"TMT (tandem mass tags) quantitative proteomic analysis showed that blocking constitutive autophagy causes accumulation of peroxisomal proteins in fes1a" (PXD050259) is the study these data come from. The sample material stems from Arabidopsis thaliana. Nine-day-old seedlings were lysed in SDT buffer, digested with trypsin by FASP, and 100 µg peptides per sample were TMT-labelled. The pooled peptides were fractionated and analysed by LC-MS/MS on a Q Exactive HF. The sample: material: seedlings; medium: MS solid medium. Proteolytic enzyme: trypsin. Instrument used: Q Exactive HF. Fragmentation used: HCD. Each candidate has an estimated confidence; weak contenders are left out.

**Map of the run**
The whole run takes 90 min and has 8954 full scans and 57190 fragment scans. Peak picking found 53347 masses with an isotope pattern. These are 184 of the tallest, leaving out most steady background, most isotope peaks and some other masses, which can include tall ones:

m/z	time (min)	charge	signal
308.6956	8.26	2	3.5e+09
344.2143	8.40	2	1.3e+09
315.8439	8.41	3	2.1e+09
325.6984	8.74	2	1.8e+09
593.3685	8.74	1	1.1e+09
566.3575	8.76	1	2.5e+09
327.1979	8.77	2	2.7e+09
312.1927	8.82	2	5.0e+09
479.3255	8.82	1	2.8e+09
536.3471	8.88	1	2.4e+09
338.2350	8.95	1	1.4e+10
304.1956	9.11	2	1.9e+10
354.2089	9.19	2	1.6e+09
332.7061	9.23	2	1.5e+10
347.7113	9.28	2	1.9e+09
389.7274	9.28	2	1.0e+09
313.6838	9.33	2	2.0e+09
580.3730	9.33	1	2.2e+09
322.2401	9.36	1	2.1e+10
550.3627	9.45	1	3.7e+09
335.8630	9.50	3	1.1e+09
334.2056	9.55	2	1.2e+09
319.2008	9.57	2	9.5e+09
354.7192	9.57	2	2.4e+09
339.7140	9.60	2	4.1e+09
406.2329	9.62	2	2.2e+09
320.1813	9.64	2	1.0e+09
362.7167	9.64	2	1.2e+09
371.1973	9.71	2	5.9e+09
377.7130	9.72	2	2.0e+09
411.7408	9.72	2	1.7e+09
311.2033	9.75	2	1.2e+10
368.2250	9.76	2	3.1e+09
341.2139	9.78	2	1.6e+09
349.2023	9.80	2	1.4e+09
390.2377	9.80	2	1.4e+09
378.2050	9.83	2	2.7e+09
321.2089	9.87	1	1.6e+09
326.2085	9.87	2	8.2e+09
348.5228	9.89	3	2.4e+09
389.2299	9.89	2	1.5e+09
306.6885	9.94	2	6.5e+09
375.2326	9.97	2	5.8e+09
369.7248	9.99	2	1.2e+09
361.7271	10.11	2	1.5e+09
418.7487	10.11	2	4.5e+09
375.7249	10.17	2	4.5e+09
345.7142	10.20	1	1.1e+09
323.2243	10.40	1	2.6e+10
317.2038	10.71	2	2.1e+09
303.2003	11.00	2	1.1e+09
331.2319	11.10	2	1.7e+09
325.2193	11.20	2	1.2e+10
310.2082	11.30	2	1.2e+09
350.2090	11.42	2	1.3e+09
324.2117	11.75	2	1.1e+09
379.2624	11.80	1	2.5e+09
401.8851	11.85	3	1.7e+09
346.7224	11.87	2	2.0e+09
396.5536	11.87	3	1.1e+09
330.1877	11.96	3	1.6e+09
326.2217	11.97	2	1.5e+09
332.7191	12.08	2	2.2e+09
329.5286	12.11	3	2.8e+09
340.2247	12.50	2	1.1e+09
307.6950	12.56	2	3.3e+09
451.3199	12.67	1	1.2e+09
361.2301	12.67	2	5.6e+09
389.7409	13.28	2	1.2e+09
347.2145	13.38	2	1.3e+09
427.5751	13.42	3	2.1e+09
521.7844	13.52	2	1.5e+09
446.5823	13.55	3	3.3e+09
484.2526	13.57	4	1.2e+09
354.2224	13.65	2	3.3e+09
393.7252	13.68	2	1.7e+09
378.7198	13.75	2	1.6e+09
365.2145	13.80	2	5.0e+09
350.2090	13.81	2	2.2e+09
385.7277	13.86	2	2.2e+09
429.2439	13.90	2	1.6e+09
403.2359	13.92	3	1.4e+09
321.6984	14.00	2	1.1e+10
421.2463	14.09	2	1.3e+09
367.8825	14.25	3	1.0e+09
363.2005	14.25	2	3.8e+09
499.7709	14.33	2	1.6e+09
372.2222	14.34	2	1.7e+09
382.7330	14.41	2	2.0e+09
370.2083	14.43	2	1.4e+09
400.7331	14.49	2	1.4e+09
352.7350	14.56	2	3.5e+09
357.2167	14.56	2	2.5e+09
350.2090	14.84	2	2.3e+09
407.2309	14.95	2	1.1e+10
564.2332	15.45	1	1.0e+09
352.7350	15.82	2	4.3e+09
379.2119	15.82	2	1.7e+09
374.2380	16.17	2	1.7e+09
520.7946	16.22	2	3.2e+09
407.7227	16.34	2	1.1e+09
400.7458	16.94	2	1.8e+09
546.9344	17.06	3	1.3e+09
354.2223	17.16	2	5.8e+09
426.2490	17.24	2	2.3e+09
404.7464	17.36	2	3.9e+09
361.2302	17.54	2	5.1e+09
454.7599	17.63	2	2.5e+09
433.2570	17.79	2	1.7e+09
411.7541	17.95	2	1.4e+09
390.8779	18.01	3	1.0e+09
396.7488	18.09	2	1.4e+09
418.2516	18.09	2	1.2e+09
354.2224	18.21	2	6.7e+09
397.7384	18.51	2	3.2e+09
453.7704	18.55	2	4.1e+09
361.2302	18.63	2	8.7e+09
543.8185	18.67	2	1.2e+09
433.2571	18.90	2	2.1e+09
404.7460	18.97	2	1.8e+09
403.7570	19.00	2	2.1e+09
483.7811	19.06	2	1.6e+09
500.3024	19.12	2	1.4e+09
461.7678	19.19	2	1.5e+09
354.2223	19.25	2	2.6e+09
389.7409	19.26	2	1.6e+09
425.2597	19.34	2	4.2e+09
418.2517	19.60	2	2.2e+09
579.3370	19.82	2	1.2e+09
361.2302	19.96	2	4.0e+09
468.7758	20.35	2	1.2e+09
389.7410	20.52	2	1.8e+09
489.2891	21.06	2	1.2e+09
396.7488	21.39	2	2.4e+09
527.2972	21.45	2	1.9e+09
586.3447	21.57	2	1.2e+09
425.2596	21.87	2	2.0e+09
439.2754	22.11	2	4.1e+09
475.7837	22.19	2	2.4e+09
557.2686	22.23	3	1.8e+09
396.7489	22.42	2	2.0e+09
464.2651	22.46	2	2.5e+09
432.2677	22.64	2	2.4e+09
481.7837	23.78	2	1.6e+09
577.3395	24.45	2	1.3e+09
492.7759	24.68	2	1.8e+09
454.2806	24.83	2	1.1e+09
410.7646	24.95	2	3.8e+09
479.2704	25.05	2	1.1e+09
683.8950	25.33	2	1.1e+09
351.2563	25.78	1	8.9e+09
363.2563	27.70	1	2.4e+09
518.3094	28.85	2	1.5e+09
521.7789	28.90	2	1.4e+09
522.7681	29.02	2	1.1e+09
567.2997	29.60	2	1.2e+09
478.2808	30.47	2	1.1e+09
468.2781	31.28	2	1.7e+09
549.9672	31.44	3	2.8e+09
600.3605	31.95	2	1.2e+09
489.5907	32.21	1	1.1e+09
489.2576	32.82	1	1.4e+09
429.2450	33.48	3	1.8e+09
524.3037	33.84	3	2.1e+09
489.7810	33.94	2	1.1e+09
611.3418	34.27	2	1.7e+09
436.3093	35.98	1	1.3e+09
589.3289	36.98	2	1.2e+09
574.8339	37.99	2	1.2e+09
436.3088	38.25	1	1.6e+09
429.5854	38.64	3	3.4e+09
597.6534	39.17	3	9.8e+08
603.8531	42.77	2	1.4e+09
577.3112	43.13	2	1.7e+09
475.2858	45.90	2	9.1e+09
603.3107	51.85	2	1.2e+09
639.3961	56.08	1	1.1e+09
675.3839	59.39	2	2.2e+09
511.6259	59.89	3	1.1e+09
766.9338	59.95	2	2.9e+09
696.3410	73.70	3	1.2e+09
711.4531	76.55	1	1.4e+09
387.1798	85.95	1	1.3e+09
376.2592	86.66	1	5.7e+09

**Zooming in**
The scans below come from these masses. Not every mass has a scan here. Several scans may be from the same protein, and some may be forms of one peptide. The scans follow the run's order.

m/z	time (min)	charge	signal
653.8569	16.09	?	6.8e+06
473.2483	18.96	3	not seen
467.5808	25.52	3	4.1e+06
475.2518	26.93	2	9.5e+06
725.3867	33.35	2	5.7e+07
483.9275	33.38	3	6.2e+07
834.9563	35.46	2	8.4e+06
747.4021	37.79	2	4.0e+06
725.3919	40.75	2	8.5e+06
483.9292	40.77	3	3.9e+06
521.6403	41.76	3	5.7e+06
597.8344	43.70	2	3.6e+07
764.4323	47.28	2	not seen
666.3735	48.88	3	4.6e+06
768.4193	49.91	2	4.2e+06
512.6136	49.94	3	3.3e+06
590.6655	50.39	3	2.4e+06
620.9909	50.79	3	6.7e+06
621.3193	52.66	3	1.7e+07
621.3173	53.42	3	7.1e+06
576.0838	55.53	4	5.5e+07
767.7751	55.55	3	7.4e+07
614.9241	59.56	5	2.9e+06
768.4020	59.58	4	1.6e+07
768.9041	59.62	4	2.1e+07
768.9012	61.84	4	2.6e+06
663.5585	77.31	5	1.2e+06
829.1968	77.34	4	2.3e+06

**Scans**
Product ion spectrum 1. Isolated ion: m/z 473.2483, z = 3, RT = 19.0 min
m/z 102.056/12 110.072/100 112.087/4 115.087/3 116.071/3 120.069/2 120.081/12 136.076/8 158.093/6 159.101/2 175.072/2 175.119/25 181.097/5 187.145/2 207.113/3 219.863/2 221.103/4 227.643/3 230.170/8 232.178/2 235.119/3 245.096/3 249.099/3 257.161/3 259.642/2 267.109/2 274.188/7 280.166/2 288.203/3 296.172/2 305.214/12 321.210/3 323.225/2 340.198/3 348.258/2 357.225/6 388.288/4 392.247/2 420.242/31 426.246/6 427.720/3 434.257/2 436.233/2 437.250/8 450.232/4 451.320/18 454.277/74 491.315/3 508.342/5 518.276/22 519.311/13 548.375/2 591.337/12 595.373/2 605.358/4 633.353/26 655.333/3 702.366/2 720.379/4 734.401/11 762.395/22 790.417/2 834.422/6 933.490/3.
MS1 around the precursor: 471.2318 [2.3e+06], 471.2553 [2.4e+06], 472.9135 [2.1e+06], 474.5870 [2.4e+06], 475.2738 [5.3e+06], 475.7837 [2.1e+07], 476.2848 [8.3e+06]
Top hit: (+304.21)-DVNEHPM(+15.99)VR as its M+1 isotope (near certain, 99%)
Marked peaks:
| m/z | ion |
|---|---|
| 102.056 | immonium E |
| 110.072 | immonium H |
| 112.087 | immonium R-NH3 |
| 158.093 | y1-NH3 |
| 175.119 | y1 |
| 227.643 | y4-CH4SO^2 |
| 235.119 | internal-HP |
| 245.096 | internal-PM(+15.99) |
| 249.099 | internal-EH-H2O |
| 257.161 | y2-NH3 |
| 259.642 | y4^2 |
| 267.109 | internal-EH |
| 274.188 | y2 |
| 305.214 | whole tag |
| 357.225 | y3-CH4SO |
| 392.247 | a1 |
| 420.242 | b1 |
| 450.232 | b5^2 |
| 454.277 | y4-CH4SO |
| 491.315 | a2 |
| 518.276 | y4 |
| 519.311 | b2 |
| 591.337 | y5-CH4SO |
| 605.358 | a3 |
| 633.353 | b3 |
| 655.333 | y5 |
| 720.379 | y6-CH4SO |
| 734.401 | a4 |
| 762.395 | b4 |
| 834.422 | y7-CH4SO |
| 933.490 | y8-CH4SO |

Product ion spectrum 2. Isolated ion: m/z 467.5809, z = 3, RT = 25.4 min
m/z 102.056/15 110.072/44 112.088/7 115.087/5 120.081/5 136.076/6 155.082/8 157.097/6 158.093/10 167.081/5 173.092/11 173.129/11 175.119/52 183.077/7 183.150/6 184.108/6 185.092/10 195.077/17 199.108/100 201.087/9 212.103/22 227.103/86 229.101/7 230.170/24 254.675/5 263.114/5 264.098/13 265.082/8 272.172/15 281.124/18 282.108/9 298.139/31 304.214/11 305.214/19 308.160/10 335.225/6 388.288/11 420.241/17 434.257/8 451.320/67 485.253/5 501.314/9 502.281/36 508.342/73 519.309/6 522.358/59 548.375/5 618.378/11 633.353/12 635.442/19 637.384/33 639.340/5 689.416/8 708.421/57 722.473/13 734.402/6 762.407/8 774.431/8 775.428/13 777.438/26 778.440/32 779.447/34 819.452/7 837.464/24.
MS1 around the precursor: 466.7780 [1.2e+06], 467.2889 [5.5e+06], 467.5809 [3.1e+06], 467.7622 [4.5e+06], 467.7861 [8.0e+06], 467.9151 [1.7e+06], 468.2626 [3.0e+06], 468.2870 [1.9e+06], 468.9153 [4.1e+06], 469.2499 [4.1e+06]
Top hit: (+304.21)-DVNEHPMVR (near certain, 99%)
Marked peaks:
| m/z | ion |
|---|---|
| 102.056 | immonium E |
| 110.072 | immonium H |
| 112.088 | immonium R-NH3 |
| 158.093 | y1-NH3 |
| 175.119 | y1 |
| 305.214 | whole tag |
| 420.241 | b1 |
| 485.253 | y4-NH3 |
| 502.281 | y4 |
| 519.309 | b2 |
| 633.353 | b3 |
| 639.340 | y5 |

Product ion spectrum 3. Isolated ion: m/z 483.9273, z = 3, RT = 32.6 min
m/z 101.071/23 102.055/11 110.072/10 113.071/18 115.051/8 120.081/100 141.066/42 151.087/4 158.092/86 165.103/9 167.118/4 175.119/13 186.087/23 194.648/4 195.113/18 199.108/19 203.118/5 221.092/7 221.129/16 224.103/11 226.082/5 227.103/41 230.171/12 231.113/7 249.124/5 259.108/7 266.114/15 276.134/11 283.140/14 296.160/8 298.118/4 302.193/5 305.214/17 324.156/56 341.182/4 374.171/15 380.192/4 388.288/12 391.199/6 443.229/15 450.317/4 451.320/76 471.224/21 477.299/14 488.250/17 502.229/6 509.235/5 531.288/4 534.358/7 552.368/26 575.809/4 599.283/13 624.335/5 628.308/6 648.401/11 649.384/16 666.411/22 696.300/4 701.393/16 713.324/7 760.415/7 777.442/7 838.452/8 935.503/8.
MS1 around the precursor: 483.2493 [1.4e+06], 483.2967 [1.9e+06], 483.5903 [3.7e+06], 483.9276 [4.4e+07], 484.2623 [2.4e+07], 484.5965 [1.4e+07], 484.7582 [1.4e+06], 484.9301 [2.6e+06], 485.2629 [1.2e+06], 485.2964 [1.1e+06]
Top hit: NAPPEFQNTK(+304.21) (near certain, 99%)
Marked peaks:
| m/z | ion |
|---|---|
| 101.071 | immonium Q |
| 102.055 | immonium E |
| 120.081 | immonium F |
| 158.092 | a2 |
| 167.118 | internal-PP-CO |
| 186.087 | b2 |
| 195.113 | internal-PP |
| 199.108 | internal-PE-CO |
| 227.103 | internal-PE |
| 266.114 | b3-NH3 |
| 276.134 | internal-FQ |
| 283.140 | b3 |
| 305.214 | whole tag |
| 324.156 | internal-PPE |
| 374.171 | internal-PEF |
| 380.192 | b4 |
| 451.320 | y1 |
| 471.224 | internal-PPEF |
| 502.229 | internal-PEFQ |
| 509.235 | b5 |
| 534.358 | y2-H2O |
| 552.368 | y2 |
| 575.809 | y7-NH3^2 |
| 599.283 | internal-PPEFQ |
| 624.335 | y8-NH3^2 |
| 648.401 | y3-H2O |
| 649.384 | y3-NH3 |
| 666.411 | y3 |
| 713.324 | internal-PPEFQN |
| 777.442 | y4-NH3 |

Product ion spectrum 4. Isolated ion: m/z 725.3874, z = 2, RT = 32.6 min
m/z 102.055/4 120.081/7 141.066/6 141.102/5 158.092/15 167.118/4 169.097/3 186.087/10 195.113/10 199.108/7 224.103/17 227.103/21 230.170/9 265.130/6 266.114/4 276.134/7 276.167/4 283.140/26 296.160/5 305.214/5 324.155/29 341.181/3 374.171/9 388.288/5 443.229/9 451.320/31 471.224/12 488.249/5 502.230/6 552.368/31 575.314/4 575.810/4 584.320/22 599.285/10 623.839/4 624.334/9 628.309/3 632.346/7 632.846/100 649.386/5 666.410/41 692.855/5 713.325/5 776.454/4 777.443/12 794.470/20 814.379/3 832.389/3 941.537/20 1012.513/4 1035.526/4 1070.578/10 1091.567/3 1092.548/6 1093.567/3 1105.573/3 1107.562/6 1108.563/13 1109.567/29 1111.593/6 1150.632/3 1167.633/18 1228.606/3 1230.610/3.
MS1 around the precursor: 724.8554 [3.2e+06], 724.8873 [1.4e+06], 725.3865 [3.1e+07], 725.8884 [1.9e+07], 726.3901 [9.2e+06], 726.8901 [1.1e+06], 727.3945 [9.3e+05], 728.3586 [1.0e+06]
Same neutral mass as scan 3, at another charge and at about the same time. The peaks in common include scan 3's b2, b3, y1, y2 and y3.
Top hit: NAPPEFQNTK(+304.21) (near certain, 99%)
Marked peaks:
| m/z | ion |
|---|---|
| 102.055 | immonium E |
| 120.081 | immonium F |
| 141.102 | internal-AP-CO |
| 158.092 | a2 |
| 167.118 | internal-PP-CO |
| 169.097 | internal-AP |
| 186.087 | b2 |
| 195.113 | internal-PP |
| 199.108 | internal-PE-CO |
| 227.103 | internal-PE |
| 265.130 | b3-H2O |
| 266.114 | b3-NH3 |
| 276.134 | internal-FQ |
| 283.140 | b3 |
| 305.214 | whole tag |
| 324.155 | internal-PPE |
| 374.171 | internal-PEF |
| 451.320 | y1 |
| 471.224 | internal-PPEF |
| 502.230 | internal-PEFQ |
| 552.368 | y2 |
| 575.314 | y7-H2O^2 |
| 575.810 | y7-NH3^2 |
| 584.320 | y7^2 |
| 599.285 | internal-PPEFQ |
| 623.839 | y8-H2O^2 |
| 624.334 | y8-NH3^2 |
| 632.846 | y8^2 |
| 649.386 | y3-NH3 |
| 666.410 | y3 |
| 713.325 | internal-PPEFQN |
| 776.454 | y4-H2O |
| 777.443 | y4-NH3 |
| 794.470 | y4 |
| 941.537 | y5 |
| 1070.578 | y6 |
| 1167.633 | y7 |

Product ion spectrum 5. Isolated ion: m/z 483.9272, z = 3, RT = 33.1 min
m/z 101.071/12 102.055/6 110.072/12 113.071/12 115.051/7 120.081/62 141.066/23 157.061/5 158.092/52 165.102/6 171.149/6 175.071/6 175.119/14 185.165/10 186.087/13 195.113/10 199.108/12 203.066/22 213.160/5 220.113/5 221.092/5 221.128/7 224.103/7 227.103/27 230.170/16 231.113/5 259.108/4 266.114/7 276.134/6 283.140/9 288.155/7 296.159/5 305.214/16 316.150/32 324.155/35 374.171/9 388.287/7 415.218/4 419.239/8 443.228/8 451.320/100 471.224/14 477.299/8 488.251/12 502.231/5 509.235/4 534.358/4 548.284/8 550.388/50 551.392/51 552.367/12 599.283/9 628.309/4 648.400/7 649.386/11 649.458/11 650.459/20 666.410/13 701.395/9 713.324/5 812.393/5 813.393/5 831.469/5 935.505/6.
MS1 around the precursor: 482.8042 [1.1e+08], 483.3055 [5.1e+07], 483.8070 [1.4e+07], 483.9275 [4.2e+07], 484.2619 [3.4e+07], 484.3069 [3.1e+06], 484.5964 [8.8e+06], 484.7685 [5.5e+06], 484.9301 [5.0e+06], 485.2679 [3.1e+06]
The same precursor as scan 3. The peaks in common include that scan's b2, b3, b5, y1, y2 and y3.
Top hit: NAPPEFQNTK(+304.21) (near certain, 99%)
Marked peaks:
| m/z | ion |
|---|---|
| 101.071 | immonium Q |
| 102.055 | immonium E |
| 120.081 | immonium F |
| 158.092 | a2 |
| 186.087 | b2 |
| 266.114 | b3-NH3 |
| 283.140 | b3 |
| 305.214 | whole tag |
| 324.155 | internal-PPE |
| 374.171 | internal-PEF |
| 451.320 | y1 |
| 471.224 | internal-PPEF |
| 502.231 | internal-PEFQ |
| 509.235 | b5 |
| 534.358 | y2-H2O |
| 552.367 | y2 |
| 599.283 | internal-PPEFQ |
| 648.400 | y3-H2O |
| 649.386 | y3-NH3 |
| 666.410 | y3 |
| 713.324 | internal-PPEFQN |

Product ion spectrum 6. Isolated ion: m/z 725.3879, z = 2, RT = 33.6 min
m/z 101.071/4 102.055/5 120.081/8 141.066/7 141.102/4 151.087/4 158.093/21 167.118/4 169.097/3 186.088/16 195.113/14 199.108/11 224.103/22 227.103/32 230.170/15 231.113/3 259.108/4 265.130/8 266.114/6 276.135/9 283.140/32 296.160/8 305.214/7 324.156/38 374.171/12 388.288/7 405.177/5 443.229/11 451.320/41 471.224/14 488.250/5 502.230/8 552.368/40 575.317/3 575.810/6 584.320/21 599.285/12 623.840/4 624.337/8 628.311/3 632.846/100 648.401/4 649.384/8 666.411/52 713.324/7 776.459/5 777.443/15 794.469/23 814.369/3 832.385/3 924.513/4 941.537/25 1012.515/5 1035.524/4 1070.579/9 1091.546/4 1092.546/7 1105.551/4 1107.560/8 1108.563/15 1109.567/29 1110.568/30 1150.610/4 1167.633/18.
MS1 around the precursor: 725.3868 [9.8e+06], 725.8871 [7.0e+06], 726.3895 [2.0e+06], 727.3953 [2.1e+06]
The same precursor as scan 4. The peaks in common include that scan's y2, y3, y4, y5, y6, y7, y7^2 and y8^2.
Top hit: NAPPEFQNTK(+304.21) (near certain, 99%)
Marked peaks:
| m/z | ion |
|---|---|
| 101.071 | immonium Q |
| 102.055 | immonium E |
| 120.081 | immonium F |
| 141.102 | internal-AP-CO |
| 158.093 | a2 |
| 167.118 | internal-PP-CO |
| 169.097 | internal-AP |
| 186.088 | b2 |
| 195.113 | internal-PP |
| 199.108 | internal-PE-CO |
| 227.103 | internal-PE |
| 265.130 | b3-H2O |
| 266.114 | b3-NH3 |
| 276.135 | internal-FQ |
| 283.140 | b3 |
| 305.214 | whole tag |
| 324.156 | internal-PPE |
| 374.171 | internal-PEF |
| 405.177 | internal-EFQ |
| 451.320 | y1 |
| 471.224 | internal-PPEF |
| 502.230 | internal-PEFQ |
| 552.368 | y2 |
| 575.317 | y7-H2O^2 |
| 575.810 | y7-NH3^2 |
| 584.320 | y7^2 |
| 599.285 | internal-PPEFQ |
| 623.840 | y8-H2O^2 |
| 624.337 | y8-NH3^2 |
| 632.846 | y8^2 |
| 648.401 | y3-H2O |
| 649.384 | y3-NH3 |
| 666.411 | y3 |
| 713.324 | internal-PPEFQN |
| 776.459 | y4-H2O |
| 777.443 | y4-NH3 |
| 794.469 | y4 |
| 924.513 | y5-NH3 |
| 941.537 | y5 |
| 1070.579 | y6 |
| 1150.610 | y7-NH3 |
| 1167.633 | y7 |

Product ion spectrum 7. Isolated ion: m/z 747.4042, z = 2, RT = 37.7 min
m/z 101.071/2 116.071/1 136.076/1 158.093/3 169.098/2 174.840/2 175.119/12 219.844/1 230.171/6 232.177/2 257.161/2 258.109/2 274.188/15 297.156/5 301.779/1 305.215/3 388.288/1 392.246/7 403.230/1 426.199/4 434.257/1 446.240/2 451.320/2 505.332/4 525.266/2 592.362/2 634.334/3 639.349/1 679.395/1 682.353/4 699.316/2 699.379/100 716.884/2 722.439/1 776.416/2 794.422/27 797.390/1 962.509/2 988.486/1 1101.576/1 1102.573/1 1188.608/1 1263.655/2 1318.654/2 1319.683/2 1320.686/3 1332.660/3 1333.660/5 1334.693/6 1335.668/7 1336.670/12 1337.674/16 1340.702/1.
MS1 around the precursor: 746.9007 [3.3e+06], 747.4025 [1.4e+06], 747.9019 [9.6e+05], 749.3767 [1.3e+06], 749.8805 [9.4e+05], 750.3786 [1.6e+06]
Top hit: (+304.21)-SLSSDPAQEVR as its M+1 isotope (near certain, 99%)
Marked peaks:
| m/z | ion |
|---|---|
| 101.071 | immonium Q |
| 158.093 | y1-NH3 |
| 169.098 | internal-PA |
| 175.119 | y1 |
| 257.161 | y2-NH3 |
| 258.109 | internal-QE |
| 274.188 | y2 |
| 297.156 | internal-PAQ |
| 305.215 | whole tag |
| 392.246 | b1 |
| 403.230 | y3 |
| 426.199 | internal-PAQE |
| 505.332 | b2 |
| 525.266 | internal-PAQEV |
| 592.362 | b3 |
| 679.395 | b4 |
| 682.353 | y6-NH3 |
| 699.379 | y6 |
| 776.416 | b5-H2O |
| 794.422 | b5 |
| 962.509 | b7 |

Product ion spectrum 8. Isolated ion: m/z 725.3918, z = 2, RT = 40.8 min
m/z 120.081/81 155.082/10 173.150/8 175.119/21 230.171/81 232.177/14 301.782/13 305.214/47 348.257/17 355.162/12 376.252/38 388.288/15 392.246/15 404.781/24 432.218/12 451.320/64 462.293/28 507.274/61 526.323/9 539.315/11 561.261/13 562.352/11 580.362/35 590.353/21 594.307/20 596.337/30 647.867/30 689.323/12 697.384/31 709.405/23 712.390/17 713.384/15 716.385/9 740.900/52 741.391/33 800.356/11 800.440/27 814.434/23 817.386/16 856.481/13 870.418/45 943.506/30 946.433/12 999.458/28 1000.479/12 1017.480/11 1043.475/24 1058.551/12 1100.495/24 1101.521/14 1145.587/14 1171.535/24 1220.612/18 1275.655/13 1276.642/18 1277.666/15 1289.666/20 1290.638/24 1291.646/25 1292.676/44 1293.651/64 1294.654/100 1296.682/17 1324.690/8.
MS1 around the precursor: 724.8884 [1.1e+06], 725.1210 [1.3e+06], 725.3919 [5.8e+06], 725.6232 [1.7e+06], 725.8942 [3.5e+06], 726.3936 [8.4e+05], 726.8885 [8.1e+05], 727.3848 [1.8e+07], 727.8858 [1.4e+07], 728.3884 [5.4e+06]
Top hit: (+304.21)-SDSFEEK(+304.21) (near certain, 99%)
Marked peaks:
| m/z | ion |
|---|---|
| 120.081 | immonium F |
| 305.214 | whole tag |
| 392.246 | b1 |
| 451.320 | y1 |
| 507.274 | b2 |
| 562.352 | y2-H2O |
| 580.362 | y2 |
| 594.307 | b3 |
| 709.405 | y3 |
| 716.385 | prec-H2O^2 |
| 856.481 | y4 |
| 870.418 | b5 |
| 943.506 | y5 |
| 999.458 | b6 |

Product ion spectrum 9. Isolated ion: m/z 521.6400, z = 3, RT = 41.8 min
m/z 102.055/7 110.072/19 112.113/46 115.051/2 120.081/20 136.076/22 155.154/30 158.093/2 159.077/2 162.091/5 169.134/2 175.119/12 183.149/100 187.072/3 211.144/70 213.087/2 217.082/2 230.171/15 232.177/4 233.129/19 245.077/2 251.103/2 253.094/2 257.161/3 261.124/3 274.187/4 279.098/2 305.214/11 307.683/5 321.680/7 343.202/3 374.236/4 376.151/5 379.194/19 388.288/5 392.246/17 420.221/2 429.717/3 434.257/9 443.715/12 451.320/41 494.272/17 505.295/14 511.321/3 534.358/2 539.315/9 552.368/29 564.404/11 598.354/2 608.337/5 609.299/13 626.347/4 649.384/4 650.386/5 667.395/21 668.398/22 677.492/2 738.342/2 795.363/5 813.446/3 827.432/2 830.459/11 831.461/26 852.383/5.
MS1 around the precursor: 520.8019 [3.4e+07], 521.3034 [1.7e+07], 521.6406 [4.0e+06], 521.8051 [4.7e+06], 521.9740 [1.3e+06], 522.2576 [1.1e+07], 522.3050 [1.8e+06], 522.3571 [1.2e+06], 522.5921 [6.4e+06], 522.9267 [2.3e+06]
Top hit: (+304.21)-EAHDELLK(+304.21) (near certain, 98%)
Marked peaks:
| m/z | ion |
|---|---|
| 102.055 | immonium E |
| 110.072 | immonium H |
| 305.214 | whole tag |
| 321.680 | b3^2 |
| 379.194 | b4^2 |
| 434.257 | b1 |
| 443.715 | b5^2 |
| 451.320 | y1 |
| 505.295 | b2 |
| 564.404 | y2 |
| 677.492 | y3 |
Looks chimeric with: (+304.21)-SFSSGGEDGYVR, charge 3, m/z 522.26; its peaks: y1 175.119, y2 274.187, y4 494.272, b2 539.315, y5 609.299, b3 626.347, y6 738.342, y7 795.363, y8 852.383

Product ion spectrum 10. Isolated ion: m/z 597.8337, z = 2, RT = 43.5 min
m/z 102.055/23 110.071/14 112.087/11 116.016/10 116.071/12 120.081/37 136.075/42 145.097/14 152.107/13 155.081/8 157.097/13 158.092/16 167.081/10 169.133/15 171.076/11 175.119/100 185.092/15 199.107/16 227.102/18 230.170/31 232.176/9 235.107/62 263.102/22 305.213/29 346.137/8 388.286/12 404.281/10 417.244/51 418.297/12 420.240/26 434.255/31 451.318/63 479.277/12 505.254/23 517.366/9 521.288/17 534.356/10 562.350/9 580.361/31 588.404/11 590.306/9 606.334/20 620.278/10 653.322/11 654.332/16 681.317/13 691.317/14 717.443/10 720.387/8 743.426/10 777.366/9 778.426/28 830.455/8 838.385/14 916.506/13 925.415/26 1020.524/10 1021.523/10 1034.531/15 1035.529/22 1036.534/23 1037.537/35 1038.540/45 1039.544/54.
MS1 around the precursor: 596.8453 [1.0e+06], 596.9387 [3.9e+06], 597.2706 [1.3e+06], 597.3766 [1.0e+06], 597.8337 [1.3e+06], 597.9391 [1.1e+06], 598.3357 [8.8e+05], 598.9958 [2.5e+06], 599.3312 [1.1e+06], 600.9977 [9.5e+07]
Top hit: not identified

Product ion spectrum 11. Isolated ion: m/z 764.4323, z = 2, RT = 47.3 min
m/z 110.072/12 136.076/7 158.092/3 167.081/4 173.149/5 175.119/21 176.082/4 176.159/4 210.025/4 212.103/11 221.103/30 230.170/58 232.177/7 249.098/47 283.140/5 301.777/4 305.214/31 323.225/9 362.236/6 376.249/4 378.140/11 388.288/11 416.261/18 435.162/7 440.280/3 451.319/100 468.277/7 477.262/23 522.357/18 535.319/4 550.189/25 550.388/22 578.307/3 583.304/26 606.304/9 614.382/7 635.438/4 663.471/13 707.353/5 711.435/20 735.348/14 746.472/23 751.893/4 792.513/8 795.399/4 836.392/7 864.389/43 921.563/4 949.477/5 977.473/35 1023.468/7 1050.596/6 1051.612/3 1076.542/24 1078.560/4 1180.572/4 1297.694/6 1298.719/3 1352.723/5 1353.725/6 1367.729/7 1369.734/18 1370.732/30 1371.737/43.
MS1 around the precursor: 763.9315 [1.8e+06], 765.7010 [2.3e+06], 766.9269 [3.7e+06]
Top hit: (+304.21)-GDEEELVK(+304.21) as its M+1 isotope (near certain, 99%)
Marked peaks:
| m/z | ion |
|---|---|
| 305.214 | whole tag |
| 362.236 | b1 |
| 451.319 | y1 |
| 477.262 | b2 |
| 550.388 | y2 |
| 578.307 | a3 |
| 606.304 | b3 |
| 663.471 | y3 |
| 707.353 | a4 |
| 735.348 | b4 |
| 792.513 | y4 |
| 836.392 | a5 |
| 864.389 | b5 |
| 921.563 | y5 |
| 949.477 | a6 |
| 977.473 | b6 |
| 1050.596 | y6 |
| 1076.542 | b7 |

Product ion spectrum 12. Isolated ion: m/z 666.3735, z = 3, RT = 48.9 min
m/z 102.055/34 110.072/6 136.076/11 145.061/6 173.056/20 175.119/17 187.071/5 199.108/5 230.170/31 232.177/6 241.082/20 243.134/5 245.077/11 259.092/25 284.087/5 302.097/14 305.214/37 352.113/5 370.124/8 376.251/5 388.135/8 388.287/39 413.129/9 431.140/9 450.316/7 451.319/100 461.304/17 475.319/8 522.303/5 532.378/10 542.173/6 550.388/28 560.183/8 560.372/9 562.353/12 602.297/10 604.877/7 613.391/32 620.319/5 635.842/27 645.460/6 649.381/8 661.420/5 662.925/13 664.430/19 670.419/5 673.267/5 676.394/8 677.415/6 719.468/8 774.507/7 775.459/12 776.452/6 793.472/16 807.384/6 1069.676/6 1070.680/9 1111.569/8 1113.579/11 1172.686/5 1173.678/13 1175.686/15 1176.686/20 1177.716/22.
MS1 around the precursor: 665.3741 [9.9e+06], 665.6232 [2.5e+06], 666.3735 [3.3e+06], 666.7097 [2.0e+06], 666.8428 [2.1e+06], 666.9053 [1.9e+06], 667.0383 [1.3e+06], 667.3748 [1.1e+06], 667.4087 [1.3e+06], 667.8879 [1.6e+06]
Top hit: GDEEELVK(+304.21)ENVK(+304.21) (near certain, 99%)
Marked peaks:
| m/z | ion |
|---|---|
| 102.055 | immonium E |
| 145.061 | a2 |
| 173.056 | b2 |
| 284.087 | b3-H2O |
| 302.097 | b3 |
| 305.214 | whole tag |
| 370.124 | internal-EEE-H2O |
| 388.135 | internal-EEE |
| 413.129 | b4-H2O |
| 431.140 | b4 |
| 451.319 | y1 |
| 532.378 | y2-H2O |
| 542.173 | b5-H2O |
| 550.388 | y2 |
| 560.183 | b5 |
| 604.877 | y5-NH3^2 |
| 613.391 | y5^2 |
| 645.460 | internal-LVK(+304.21) |
| 661.420 | internal-VK(+304.21)E |
| 662.925 | y6^2 |
| 664.430 | y3 |
| 673.267 | b6 |
| 676.394 | internal-K(+304.21)EN |
| 719.468 | y7^2 |
| 774.507 | internal-ELVK(+304.21) |
| 775.459 | y4-H2O |
| 776.452 | y4-NH3 |
| 793.472 | y4 |

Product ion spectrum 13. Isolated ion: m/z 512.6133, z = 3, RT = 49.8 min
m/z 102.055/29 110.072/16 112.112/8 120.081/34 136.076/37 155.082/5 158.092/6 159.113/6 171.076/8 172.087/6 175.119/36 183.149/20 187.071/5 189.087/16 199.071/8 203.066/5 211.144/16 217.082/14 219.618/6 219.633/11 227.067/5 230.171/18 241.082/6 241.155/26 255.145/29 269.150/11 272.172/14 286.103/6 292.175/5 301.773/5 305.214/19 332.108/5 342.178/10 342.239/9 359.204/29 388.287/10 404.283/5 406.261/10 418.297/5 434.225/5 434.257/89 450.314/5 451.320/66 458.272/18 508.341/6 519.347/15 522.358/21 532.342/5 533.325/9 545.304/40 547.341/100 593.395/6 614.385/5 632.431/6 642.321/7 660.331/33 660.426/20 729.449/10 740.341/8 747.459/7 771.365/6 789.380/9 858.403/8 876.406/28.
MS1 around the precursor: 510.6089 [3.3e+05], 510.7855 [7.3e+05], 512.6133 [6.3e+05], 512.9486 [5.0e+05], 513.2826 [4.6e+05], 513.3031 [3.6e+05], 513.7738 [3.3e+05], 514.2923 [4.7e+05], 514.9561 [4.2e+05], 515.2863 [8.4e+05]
Top hit: (+304.21)-ELISEDSVSPR (near certain, 99%)
Marked peaks:
| m/z | ion |
|---|---|
| 102.055 | immonium E |
| 158.092 | y1-NH3 |
| 175.119 | y1 |
| 189.087 | internal-SE-CO |
| 199.071 | internal-SE-H2O |
| 203.066 | internal-DS |
| 217.082 | internal-SE |
| 255.145 | y2-NH3 |
| 272.172 | y2 |
| 305.214 | whole tag |
| 332.108 | internal-SED |
| 342.178 | y3-NH3 |
| 359.204 | y3 |
| 406.261 | a1 |
| 434.257 | b1 |
| 458.272 | y4 |
| 519.347 | a2 |
| 545.304 | y5 |
| 547.341 | b2 |
| 632.431 | a3 |
| 642.321 | y6-H2O |
| 660.331 | y6 |
| 660.426 | b3 |
| 729.449 | b4-H2O |
| 747.459 | b4 |
| 771.365 | y7-H2O |
| 789.380 | y7 |
| 858.403 | y8-H2O |
| 876.406 | y8 |

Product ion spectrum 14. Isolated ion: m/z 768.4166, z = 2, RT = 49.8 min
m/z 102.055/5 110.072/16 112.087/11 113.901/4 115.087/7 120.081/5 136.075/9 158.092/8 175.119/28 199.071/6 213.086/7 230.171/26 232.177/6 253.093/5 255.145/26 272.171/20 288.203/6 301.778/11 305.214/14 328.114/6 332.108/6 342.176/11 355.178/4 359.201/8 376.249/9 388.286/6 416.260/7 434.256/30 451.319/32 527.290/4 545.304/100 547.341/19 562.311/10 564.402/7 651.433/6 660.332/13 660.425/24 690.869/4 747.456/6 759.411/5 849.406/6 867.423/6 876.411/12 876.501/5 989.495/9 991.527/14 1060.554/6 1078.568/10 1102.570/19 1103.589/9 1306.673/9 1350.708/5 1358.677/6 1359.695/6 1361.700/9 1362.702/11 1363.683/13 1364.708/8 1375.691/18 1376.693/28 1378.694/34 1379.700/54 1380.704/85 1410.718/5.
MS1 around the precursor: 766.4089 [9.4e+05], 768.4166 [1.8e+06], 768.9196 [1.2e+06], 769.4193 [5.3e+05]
Same neutral mass as scan 13, at another charge and at about the same time. Shared peaks include scan 13's b3, b4, y1, y2, y3, y5, y6 and y8.
Top hit: (+304.21)-ELISEDSVSPR (near certain, 99%)
Marked peaks:
| m/z | ion |
|---|---|
| 102.055 | immonium E |
| 112.087 | immonium R-NH3 |
| 158.092 | y1-NH3 |
| 175.119 | y1 |
| 255.145 | y2-NH3 |
| 272.171 | y2 |
| 305.214 | whole tag |
| 332.108 | internal-SED |
| 342.176 | y3-NH3 |
| 359.201 | y3 |
| 434.256 | b1 |
| 527.290 | y5-H2O |
| 545.304 | y5 |
| 547.341 | b2 |
| 660.332 | y6 |
| 660.425 | b3 |
| 747.456 | b4 |
| 759.411 | prec-H2O^2 |
| 876.411 | y8 |
| 876.501 | b5 |
| 989.495 | y9 |
| 991.527 | b6 |
| 1060.554 | b7-H2O |
| 1078.568 | b7 |
| 1102.570 | y10 |
| 1361.700 | b10 |
| 1362.702 | b10 13C |

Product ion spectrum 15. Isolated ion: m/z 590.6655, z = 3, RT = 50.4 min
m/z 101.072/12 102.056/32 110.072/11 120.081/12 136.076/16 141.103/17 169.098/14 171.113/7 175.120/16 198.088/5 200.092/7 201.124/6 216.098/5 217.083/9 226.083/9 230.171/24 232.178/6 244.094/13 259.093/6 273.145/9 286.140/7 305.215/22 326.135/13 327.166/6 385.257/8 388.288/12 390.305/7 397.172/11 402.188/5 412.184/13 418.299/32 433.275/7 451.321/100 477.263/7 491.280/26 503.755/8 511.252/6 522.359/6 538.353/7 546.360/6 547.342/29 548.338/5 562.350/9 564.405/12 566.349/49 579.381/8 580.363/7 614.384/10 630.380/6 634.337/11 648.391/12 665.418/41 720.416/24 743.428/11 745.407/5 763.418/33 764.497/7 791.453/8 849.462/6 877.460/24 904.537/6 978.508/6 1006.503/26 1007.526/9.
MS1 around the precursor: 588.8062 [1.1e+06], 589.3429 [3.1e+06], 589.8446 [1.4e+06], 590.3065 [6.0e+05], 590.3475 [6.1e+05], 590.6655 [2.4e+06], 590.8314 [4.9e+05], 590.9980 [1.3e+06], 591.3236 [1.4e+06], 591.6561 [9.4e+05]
Top hit: (+304.21)-IETDNEVVDK(+304.21) (near certain, 99%)
Marked peaks:
| m/z | ion |
|---|---|
| 102.056 | immonium E |
| 216.098 | internal-NE-CO |
| 217.083 | internal-TD |
| 226.083 | internal-NE-H2O |
| 244.094 | internal-NE |
| 305.215 | whole tag |
| 390.305 | a1 |
| 418.299 | b1 |
| 451.321 | y1 |
| 547.342 | b2 |
| 548.338 | y2-H2O |
| 566.349 | y2 |
| 630.380 | b3-H2O |
| 648.391 | b3 |
| 665.418 | y3 |
| 745.407 | b4-H2O |
| 763.418 | b4 |
| 849.462 | a5 |
| 877.460 | b5 |
| 978.508 | a6 |
| 1006.503 | b6 |

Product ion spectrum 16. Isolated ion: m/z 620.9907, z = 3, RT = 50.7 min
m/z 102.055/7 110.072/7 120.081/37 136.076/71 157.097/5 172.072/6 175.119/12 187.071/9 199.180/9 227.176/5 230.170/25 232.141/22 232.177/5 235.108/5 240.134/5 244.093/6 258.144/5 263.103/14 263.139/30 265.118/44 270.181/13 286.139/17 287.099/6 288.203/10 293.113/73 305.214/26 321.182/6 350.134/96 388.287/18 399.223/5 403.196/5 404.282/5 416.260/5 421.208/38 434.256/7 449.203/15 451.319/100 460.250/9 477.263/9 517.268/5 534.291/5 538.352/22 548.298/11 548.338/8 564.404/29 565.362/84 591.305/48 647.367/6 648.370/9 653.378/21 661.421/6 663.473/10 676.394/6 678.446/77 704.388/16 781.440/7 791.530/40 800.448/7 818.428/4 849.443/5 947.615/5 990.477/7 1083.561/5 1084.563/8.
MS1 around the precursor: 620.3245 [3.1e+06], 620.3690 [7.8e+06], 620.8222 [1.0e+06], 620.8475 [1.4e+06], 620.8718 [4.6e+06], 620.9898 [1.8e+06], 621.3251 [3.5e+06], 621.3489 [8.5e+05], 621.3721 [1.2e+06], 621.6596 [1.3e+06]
Top hit: (+304.21)-GDNINGDAFDSK(+304.21) (near certain, 99%)
Marked peaks:
| m/z | ion |
|---|---|
| 120.081 | immonium F |
| 244.093 | internal-GDA |
| 287.099 | internal-NGD |
| 305.214 | whole tag |
| 350.134 | internal-FDS |
| 451.319 | y1 |
| 477.263 | b2 |
| 538.352 | y2 |
| 591.305 | b3 |
| 653.378 | y3 |
| 676.394 | a4 |
| 704.388 | b4 |
| 800.448 | y4 |
| 818.428 | b5 |
| 990.477 | b7 |

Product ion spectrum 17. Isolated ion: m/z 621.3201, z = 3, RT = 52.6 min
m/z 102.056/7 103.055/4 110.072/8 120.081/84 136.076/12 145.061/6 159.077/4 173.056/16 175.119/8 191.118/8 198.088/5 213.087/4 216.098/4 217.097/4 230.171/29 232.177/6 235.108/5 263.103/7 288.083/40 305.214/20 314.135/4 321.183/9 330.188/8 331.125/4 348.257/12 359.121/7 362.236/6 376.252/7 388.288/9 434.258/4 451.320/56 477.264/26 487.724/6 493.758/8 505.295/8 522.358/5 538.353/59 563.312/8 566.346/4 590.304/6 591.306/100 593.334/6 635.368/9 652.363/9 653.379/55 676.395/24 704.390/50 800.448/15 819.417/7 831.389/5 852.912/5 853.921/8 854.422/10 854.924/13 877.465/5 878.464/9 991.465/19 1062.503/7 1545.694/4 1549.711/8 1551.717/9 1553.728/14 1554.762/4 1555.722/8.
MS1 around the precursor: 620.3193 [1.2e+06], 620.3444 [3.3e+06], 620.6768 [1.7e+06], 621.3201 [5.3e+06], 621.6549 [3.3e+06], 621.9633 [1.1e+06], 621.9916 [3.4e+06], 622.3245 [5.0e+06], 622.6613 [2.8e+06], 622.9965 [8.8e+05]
Against scan 16, the neutral mass is about 0.99 Da heavier. Recurring here: that scan's b2, b3, b4, y1, y2, y3 and y4. Moved by the same mass: scan 16's b5 to 819.417, b7 to 991.465.
Top hit: (+304.21)-GDNIN(+0.98)GDAFDSK(+304.21) (near certain, 99%)
Marked peaks:
| m/z | ion |
|---|---|
| 120.081 | immonium F |
| 145.061 | internal-N(+0.98)G-CO |
| 173.056 | internal-N(+0.98)G |
| 235.108 | internal-FD-CO |
| 263.103 | internal-FD |
| 288.083 | internal-N(+0.98)GD |
| 305.214 | whole tag |
| 359.121 | internal-N(+0.98)GDA |
| 362.236 | b1 |
| 451.320 | y1 |
| 477.264 | b2 |
| 493.758 | y6^2 |
| 538.353 | y2 |
| 563.312 | a3 |
| 591.306 | b3 |
| 635.368 | y3-H2O |
| 653.379 | y3 |
| 676.395 | a4 |
| 704.390 | b4 |
| 800.448 | y4 |
| 819.417 | b5 |
| 991.465 | b7 |
| 1062.503 | b8 |

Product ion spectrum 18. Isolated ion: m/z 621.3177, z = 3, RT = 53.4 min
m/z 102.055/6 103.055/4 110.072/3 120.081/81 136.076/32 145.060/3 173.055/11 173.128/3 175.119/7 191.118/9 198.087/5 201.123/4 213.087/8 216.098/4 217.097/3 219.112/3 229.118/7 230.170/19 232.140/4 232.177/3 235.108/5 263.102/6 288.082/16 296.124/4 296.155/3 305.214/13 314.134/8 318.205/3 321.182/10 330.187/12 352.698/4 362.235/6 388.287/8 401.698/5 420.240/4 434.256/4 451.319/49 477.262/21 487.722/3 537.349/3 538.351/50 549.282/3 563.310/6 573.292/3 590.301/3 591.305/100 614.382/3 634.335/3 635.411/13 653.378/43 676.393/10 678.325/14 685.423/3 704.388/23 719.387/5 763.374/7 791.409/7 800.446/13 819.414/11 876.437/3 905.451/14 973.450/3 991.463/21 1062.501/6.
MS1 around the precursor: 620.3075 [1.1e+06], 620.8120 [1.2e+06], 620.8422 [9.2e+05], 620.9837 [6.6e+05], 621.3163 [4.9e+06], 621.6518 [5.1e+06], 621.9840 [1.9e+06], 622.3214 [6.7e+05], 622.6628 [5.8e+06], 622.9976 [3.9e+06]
The same precursor as scan 17. Shared peaks include scan 17's b4, b5, b7, b8, y1, y2, y3 and y4.
Top hit: (+304.21)-GDNIN(+0.98)GDAFDSK(+304.21) (near certain, 99%)
Marked peaks:
| m/z | ion |
|---|---|
| 120.081 | immonium F |
| 145.060 | internal-N(+0.98)G-CO |
| 173.055 | internal-N(+0.98)G |
| 191.118 | internal-AF-CO |
| 201.123 | internal-IN(+0.98)-CO |
| 219.112 | internal-AF |
| 229.118 | internal-IN(+0.98) |
| 235.108 | internal-FD-CO |
| 263.102 | internal-FD |
| 288.082 | internal-N(+0.98)GD |
| 305.214 | whole tag |
| 362.235 | b1 |
| 451.319 | y1 |
| 477.262 | b2 |
| 538.351 | y2 |
| 563.310 | a3 |
| 573.292 | b3-H2O |
| 591.305 | b3 |
| 653.378 | y3 |
| 676.393 | a4 |
| 704.388 | b4 |
| 800.446 | y4 |
| 819.414 | b5 |
| 876.437 | b6 |
| 973.450 | b7-H2O |
| 991.463 | b7 |
| 1062.501 | b8 |

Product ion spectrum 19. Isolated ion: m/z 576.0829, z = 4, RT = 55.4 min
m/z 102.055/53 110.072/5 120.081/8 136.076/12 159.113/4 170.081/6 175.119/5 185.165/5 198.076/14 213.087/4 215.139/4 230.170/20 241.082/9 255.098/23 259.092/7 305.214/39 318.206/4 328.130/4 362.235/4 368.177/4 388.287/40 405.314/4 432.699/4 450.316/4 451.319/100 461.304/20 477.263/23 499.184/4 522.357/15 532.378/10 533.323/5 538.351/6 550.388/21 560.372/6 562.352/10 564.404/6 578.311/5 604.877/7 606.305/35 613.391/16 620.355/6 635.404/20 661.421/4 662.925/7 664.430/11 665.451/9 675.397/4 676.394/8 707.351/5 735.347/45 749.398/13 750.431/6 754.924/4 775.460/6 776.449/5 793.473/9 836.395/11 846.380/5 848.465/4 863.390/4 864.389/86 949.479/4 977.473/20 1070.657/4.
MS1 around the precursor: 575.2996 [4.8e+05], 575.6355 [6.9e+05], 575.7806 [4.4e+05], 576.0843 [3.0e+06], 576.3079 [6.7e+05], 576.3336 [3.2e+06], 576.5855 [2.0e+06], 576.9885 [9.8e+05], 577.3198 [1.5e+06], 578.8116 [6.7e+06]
Relative to scan 12, this peptide measures about 304.20 Da heavier. Recurring here: that scan's y1, y2, y3, y4, y5^2 and y6^2. Moved by the same mass: scan 12's b2 to 477.263, b3 to 606.305, b4 to 735.347, b5 to 864.389, b6 to 977.473.
Top hit: (+304.21)-GDEEELVK(+304.21)ENVK(+304.21) (near certain, 99%)
Marked peaks:
| m/z | ion |
|---|---|
| 102.055 | immonium E |
| 241.082 | internal-EE-H2O |
| 259.092 | internal-EE |
| 305.214 | whole tag |
| 362.235 | b1 |
| 451.319 | y1 |
| 477.263 | b2 |
| 532.378 | y2-H2O |
| 550.388 | y2 |
| 562.352 | internal-K(+304.21)E |
| 578.311 | a3 |
| 604.877 | y5-NH3^2 |
| 606.305 | b3 |
| 613.391 | y5^2 |
| 661.421 | internal-VK(+304.21)E |
| 662.925 | y6^2 |
| 664.430 | y3 |
| 676.394 | internal-K(+304.21)EN |
| 707.351 | a4 |
| 735.347 | b4 |
| 754.924 | b8^2 |
| 775.460 | y4-H2O |
| 776.449 | y4-NH3 |
| 793.473 | y4 |
| 836.395 | a5 |
| 846.380 | b5-H2O |
| 864.389 | b5 |
| 949.479 | a6 |
| 977.473 | b6 |

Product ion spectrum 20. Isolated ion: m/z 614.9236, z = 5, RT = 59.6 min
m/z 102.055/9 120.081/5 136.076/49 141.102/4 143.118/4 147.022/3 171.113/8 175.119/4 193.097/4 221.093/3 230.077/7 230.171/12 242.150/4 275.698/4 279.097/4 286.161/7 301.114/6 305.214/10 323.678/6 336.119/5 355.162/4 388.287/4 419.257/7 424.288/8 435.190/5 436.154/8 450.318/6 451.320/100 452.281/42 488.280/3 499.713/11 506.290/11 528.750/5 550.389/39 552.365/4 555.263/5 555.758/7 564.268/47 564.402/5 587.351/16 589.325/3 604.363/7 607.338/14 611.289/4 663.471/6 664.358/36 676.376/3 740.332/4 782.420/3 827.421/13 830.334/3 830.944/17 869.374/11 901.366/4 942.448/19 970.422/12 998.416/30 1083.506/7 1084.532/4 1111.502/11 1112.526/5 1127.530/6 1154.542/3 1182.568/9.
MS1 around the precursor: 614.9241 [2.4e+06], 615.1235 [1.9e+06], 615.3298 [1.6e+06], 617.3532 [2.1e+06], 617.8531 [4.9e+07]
Top hit: (+304.21)-GGSTGYDNAVALPAGGRGDEEELVK(+304.21) (near certain, 99%)
Marked peaks:
| m/z | ion |
|---|---|
| 102.055 | immonium E |
| 136.076 | immonium Y |
| 143.118 | internal-AV-CO |
| 171.113 | internal-AV |
| 193.097 | internal-GY-CO |
| 221.093 | internal-GY |
| 230.077 | internal-DN |
| 242.150 | internal-AVA |
| 275.698 | y2^2 |
| 279.097 | internal-YD |
| 301.114 | internal-DNA |
| 305.214 | whole tag |
| 336.119 | internal-GYD |
| 419.257 | b2 |
| 451.320 | y1 |
| 452.281 | y5-H2O^2 |
| 488.280 | b3-H2O |
| 506.290 | b3 |
| 550.389 | y2 |
| 589.325 | b4-H2O |
| 607.338 | b4 |
| 663.471 | y3 |
| 664.358 | b5 |
| 782.420 | y12^2 |
| 827.421 | b6 |
| 830.944 | y13^2 |
| 942.448 | b7 |
| 1127.530 | b9 |

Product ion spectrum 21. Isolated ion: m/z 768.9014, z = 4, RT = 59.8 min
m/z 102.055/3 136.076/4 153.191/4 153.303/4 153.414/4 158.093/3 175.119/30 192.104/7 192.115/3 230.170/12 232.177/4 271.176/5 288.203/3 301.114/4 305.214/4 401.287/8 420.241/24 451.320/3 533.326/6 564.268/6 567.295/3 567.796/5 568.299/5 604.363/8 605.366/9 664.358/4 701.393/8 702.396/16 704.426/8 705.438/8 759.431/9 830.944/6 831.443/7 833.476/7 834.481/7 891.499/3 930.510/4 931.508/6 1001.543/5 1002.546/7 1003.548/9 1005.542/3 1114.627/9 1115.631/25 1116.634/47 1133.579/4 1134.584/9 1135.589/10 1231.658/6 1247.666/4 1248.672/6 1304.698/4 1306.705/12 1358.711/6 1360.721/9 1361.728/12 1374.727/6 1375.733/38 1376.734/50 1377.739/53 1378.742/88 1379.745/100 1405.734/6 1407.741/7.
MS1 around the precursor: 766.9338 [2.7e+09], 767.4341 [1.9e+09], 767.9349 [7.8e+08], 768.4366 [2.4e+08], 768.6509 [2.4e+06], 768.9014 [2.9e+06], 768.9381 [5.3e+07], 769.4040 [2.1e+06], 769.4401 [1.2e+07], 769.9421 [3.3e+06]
Top hit: (+304.21)-DDK(+304.21)GYLADHTNVITSTQGEELR as its M+2 isotope (long shot, 20%); (+304.21)-GGSTGYDNAVALPAGGRGDEEELVK(+304.21) as its M+2 isotope (long shot, 10%)
More than one peptide fits the precursor and some of the fragments.
Marked peaks, assuming the first:
| m/z | ion |
|---|---|
| 102.055 | immonium E |
| 136.076 | immonium Y |
| 158.093 | y1-NH3 |
| 175.119 | y1 |
| 271.176 | y2-NH3 |
| 288.203 | y2 |
| 305.214 | whole tag |
| 420.241 | b1 |
| 567.295 | y10^2 |
| 567.796 | y10^2 13C |
| 568.299 | y10^2 13C2 |
| 1133.579 | y10 |
| 1134.584 | y10 13C |
| 1135.589 | y10 13C2 |

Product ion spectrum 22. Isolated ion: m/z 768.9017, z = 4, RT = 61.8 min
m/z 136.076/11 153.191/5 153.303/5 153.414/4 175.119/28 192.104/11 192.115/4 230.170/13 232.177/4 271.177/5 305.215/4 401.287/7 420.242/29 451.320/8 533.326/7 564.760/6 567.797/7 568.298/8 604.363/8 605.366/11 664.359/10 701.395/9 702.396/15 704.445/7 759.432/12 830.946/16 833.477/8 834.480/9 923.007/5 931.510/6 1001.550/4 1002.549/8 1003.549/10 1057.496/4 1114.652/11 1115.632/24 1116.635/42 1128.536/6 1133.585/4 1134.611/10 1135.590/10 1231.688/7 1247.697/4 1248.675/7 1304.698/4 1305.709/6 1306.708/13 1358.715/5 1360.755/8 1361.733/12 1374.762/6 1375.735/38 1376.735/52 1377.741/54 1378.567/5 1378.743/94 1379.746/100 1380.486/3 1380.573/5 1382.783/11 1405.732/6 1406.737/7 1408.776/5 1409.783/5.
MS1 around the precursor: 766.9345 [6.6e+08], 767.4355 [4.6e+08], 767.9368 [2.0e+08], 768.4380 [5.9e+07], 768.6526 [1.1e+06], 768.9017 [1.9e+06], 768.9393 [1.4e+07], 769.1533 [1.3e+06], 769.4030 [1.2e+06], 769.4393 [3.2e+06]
Top hit: not identified

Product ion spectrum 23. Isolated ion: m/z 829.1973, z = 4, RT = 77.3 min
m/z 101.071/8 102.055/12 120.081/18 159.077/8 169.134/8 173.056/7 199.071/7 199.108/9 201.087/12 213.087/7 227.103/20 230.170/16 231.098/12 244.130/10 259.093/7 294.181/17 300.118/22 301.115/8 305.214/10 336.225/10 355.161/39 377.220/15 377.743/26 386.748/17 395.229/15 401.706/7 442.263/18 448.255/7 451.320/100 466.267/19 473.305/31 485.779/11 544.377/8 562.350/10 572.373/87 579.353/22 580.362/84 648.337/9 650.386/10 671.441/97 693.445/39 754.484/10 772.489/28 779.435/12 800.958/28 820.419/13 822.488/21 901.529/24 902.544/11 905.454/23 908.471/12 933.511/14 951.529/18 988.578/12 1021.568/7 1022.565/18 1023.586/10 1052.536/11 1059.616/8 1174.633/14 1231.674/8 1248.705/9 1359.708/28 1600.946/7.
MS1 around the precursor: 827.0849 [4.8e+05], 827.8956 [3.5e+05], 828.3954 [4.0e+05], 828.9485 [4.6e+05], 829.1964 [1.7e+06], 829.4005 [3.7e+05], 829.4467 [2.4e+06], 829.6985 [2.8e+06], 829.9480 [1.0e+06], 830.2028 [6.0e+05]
Top hit: (+304.21)-PAVVTESADGQPEQPPVTAIAEELEK(+304.21) (near certain, 99%)
Marked peaks:
| m/z | ion |
|---|---|
| 101.071 | immonium Q |
| 102.055 | immonium E |
| 159.077 | internal-SA |
| 173.056 | internal-DG |
| 199.108 | internal-PE-CO |
| 201.087 | internal-AE |
| 213.087 | internal-TE-H2O |
| 227.103 | internal-PE |
| 231.098 | internal-TE |
| 259.093 | internal-EE |
| 294.181 | internal-PPV |
| 301.115 | internal-DGQ |
| 305.214 | whole tag |
| 355.161 | internal-QPE |
| 395.229 | internal-PPVT |
| 451.320 | y1 |
| 466.267 | internal-PPVTA |
| 473.305 | b2 |
| 544.377 | a3 |
| 562.350 | y2-H2O |
| 572.373 | b3 |
| 579.353 | internal-PPVTAI |
| 580.362 | y2 |
| 648.337 | internal-PEQPPV |
| 671.441 | b4 |
| 693.445 | y3 |
| 754.484 | b5-H2O |
| 772.489 | b5 |
| 800.958 | y12^2 |
| 822.488 | y4 |
| 901.529 | b6 |
| 951.529 | y5 |
| 1022.565 | y6 |
| 1174.633 | b9 |
| 1359.708 | b11 |

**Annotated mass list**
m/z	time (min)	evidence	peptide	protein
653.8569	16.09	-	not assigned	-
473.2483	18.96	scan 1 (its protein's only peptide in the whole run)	(+304.21)-DVNEHPM(+15.99)VR as its M+1 isotope	At3g58180 (rests on one peptide)
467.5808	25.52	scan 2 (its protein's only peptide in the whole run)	(+304.21)-DVNEHPMVR	At3g58180 (rests on one peptide)
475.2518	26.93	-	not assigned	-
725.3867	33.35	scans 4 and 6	NAPPEFQNTK(+304.21)	PSBO1
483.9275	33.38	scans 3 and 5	NAPPEFQNTK(+304.21)	PSBO1
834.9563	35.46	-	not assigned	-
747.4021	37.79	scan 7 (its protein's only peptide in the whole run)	(+304.21)-SLSSDPAQEVR as its M+1 isotope	At3g58180 (rests on one peptide)
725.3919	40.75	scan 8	(+304.21)-SDSFEEK(+304.21)	Phospho-2-dehydro-3-deoxyheptonate aldolase (Q9SK84)
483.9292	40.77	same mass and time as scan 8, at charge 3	(+304.21)-SDSFEEK(+304.21)	Phospho-2-dehydro-3-deoxyheptonate aldolase (Q9SK84)
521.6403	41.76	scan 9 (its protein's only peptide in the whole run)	(+304.21)-EAHDELLK(+304.21)	CAN1 (rests on one peptide)
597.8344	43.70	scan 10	not assigned	-
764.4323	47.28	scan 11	(+304.21)-GDEEELVK(+304.21) as its M+1 isotope	PSBO1
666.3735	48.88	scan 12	GDEEELVK(+304.21)ENVK(+304.21)	PSBO1
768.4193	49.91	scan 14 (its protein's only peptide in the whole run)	(+304.21)-ELISEDSVSPR	RANGAP2 (rests on one peptide)
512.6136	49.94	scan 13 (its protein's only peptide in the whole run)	(+304.21)-ELISEDSVSPR	RANGAP2 (rests on one peptide)
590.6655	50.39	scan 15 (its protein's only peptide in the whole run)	(+304.21)-IETDNEVVDK(+304.21)	MAD2 (rests on one peptide)
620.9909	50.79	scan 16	(+304.21)-GDNINGDAFDSK(+304.21)	Phospho-2-dehydro-3-deoxyheptonate aldolase (Q9SK84)
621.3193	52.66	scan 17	(+304.21)-GDNIN(+0.98)GDAFDSK(+304.21)	Phospho-2-dehydro-3-deoxyheptonate aldolase (Q9SK84)
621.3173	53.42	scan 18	(+304.21)-GDNIN(+0.98)GDAFDSK(+304.21)	Phospho-2-dehydro-3-deoxyheptonate aldolase (Q9SK84)
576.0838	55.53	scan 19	(+304.21)-GDEEELVK(+304.21)ENVK(+304.21)	PSBO1
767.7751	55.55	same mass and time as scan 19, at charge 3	(+304.21)-GDEEELVK(+304.21)ENVK(+304.21)	PSBO1
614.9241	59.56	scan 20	(+304.21)-GGSTGYDNAVALPAGGRGDEEELVK(+304.21)	PSBO1
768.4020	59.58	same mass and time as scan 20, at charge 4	(+304.21)-GGSTGYDNAVALPAGGRGDEEELVK(+304.21)	PSBO1
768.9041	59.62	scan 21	(+304.21)-DDK(+304.21)GYLADHTNVITSTQGEELR as its M+2 isotope (only a guess)	-
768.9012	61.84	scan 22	not assigned	-
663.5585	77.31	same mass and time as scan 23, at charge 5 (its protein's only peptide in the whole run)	(+304.21)-PAVVTESADGQPEQPPVTAIAEELEK(+304.21)	At3g49470 (rests on one peptide)
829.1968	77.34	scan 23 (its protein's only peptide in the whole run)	(+304.21)-PAVVTESADGQPEQPPVTAIAEELEK(+304.21)	At3g49470 (rests on one peptide)

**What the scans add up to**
- Scans 1, 2 and 7: 2 peptides of Deoxyhypusine hydroxylase (At3g58180, Q94JW0). These scans cover residues 117-127 and 245-253 of its 314 residues.
- Scans 3, 4, 5, 6, 11, 12, 19 and 20: 4 peptides of Oxygen-evolving enhancer protein 1-1, chloroplastic (PSBO1, P23321). These scans cover residues 153-162 and 248-276 of its 332 residues.
- Scans 8, 16, 17 and 18: 2 peptides of Phospho-2-dehydro-3-deoxyheptonate aldolase (At1g22410, Q9SK84). These scans cover residues 188-194 and 204-215 of its 527 residues.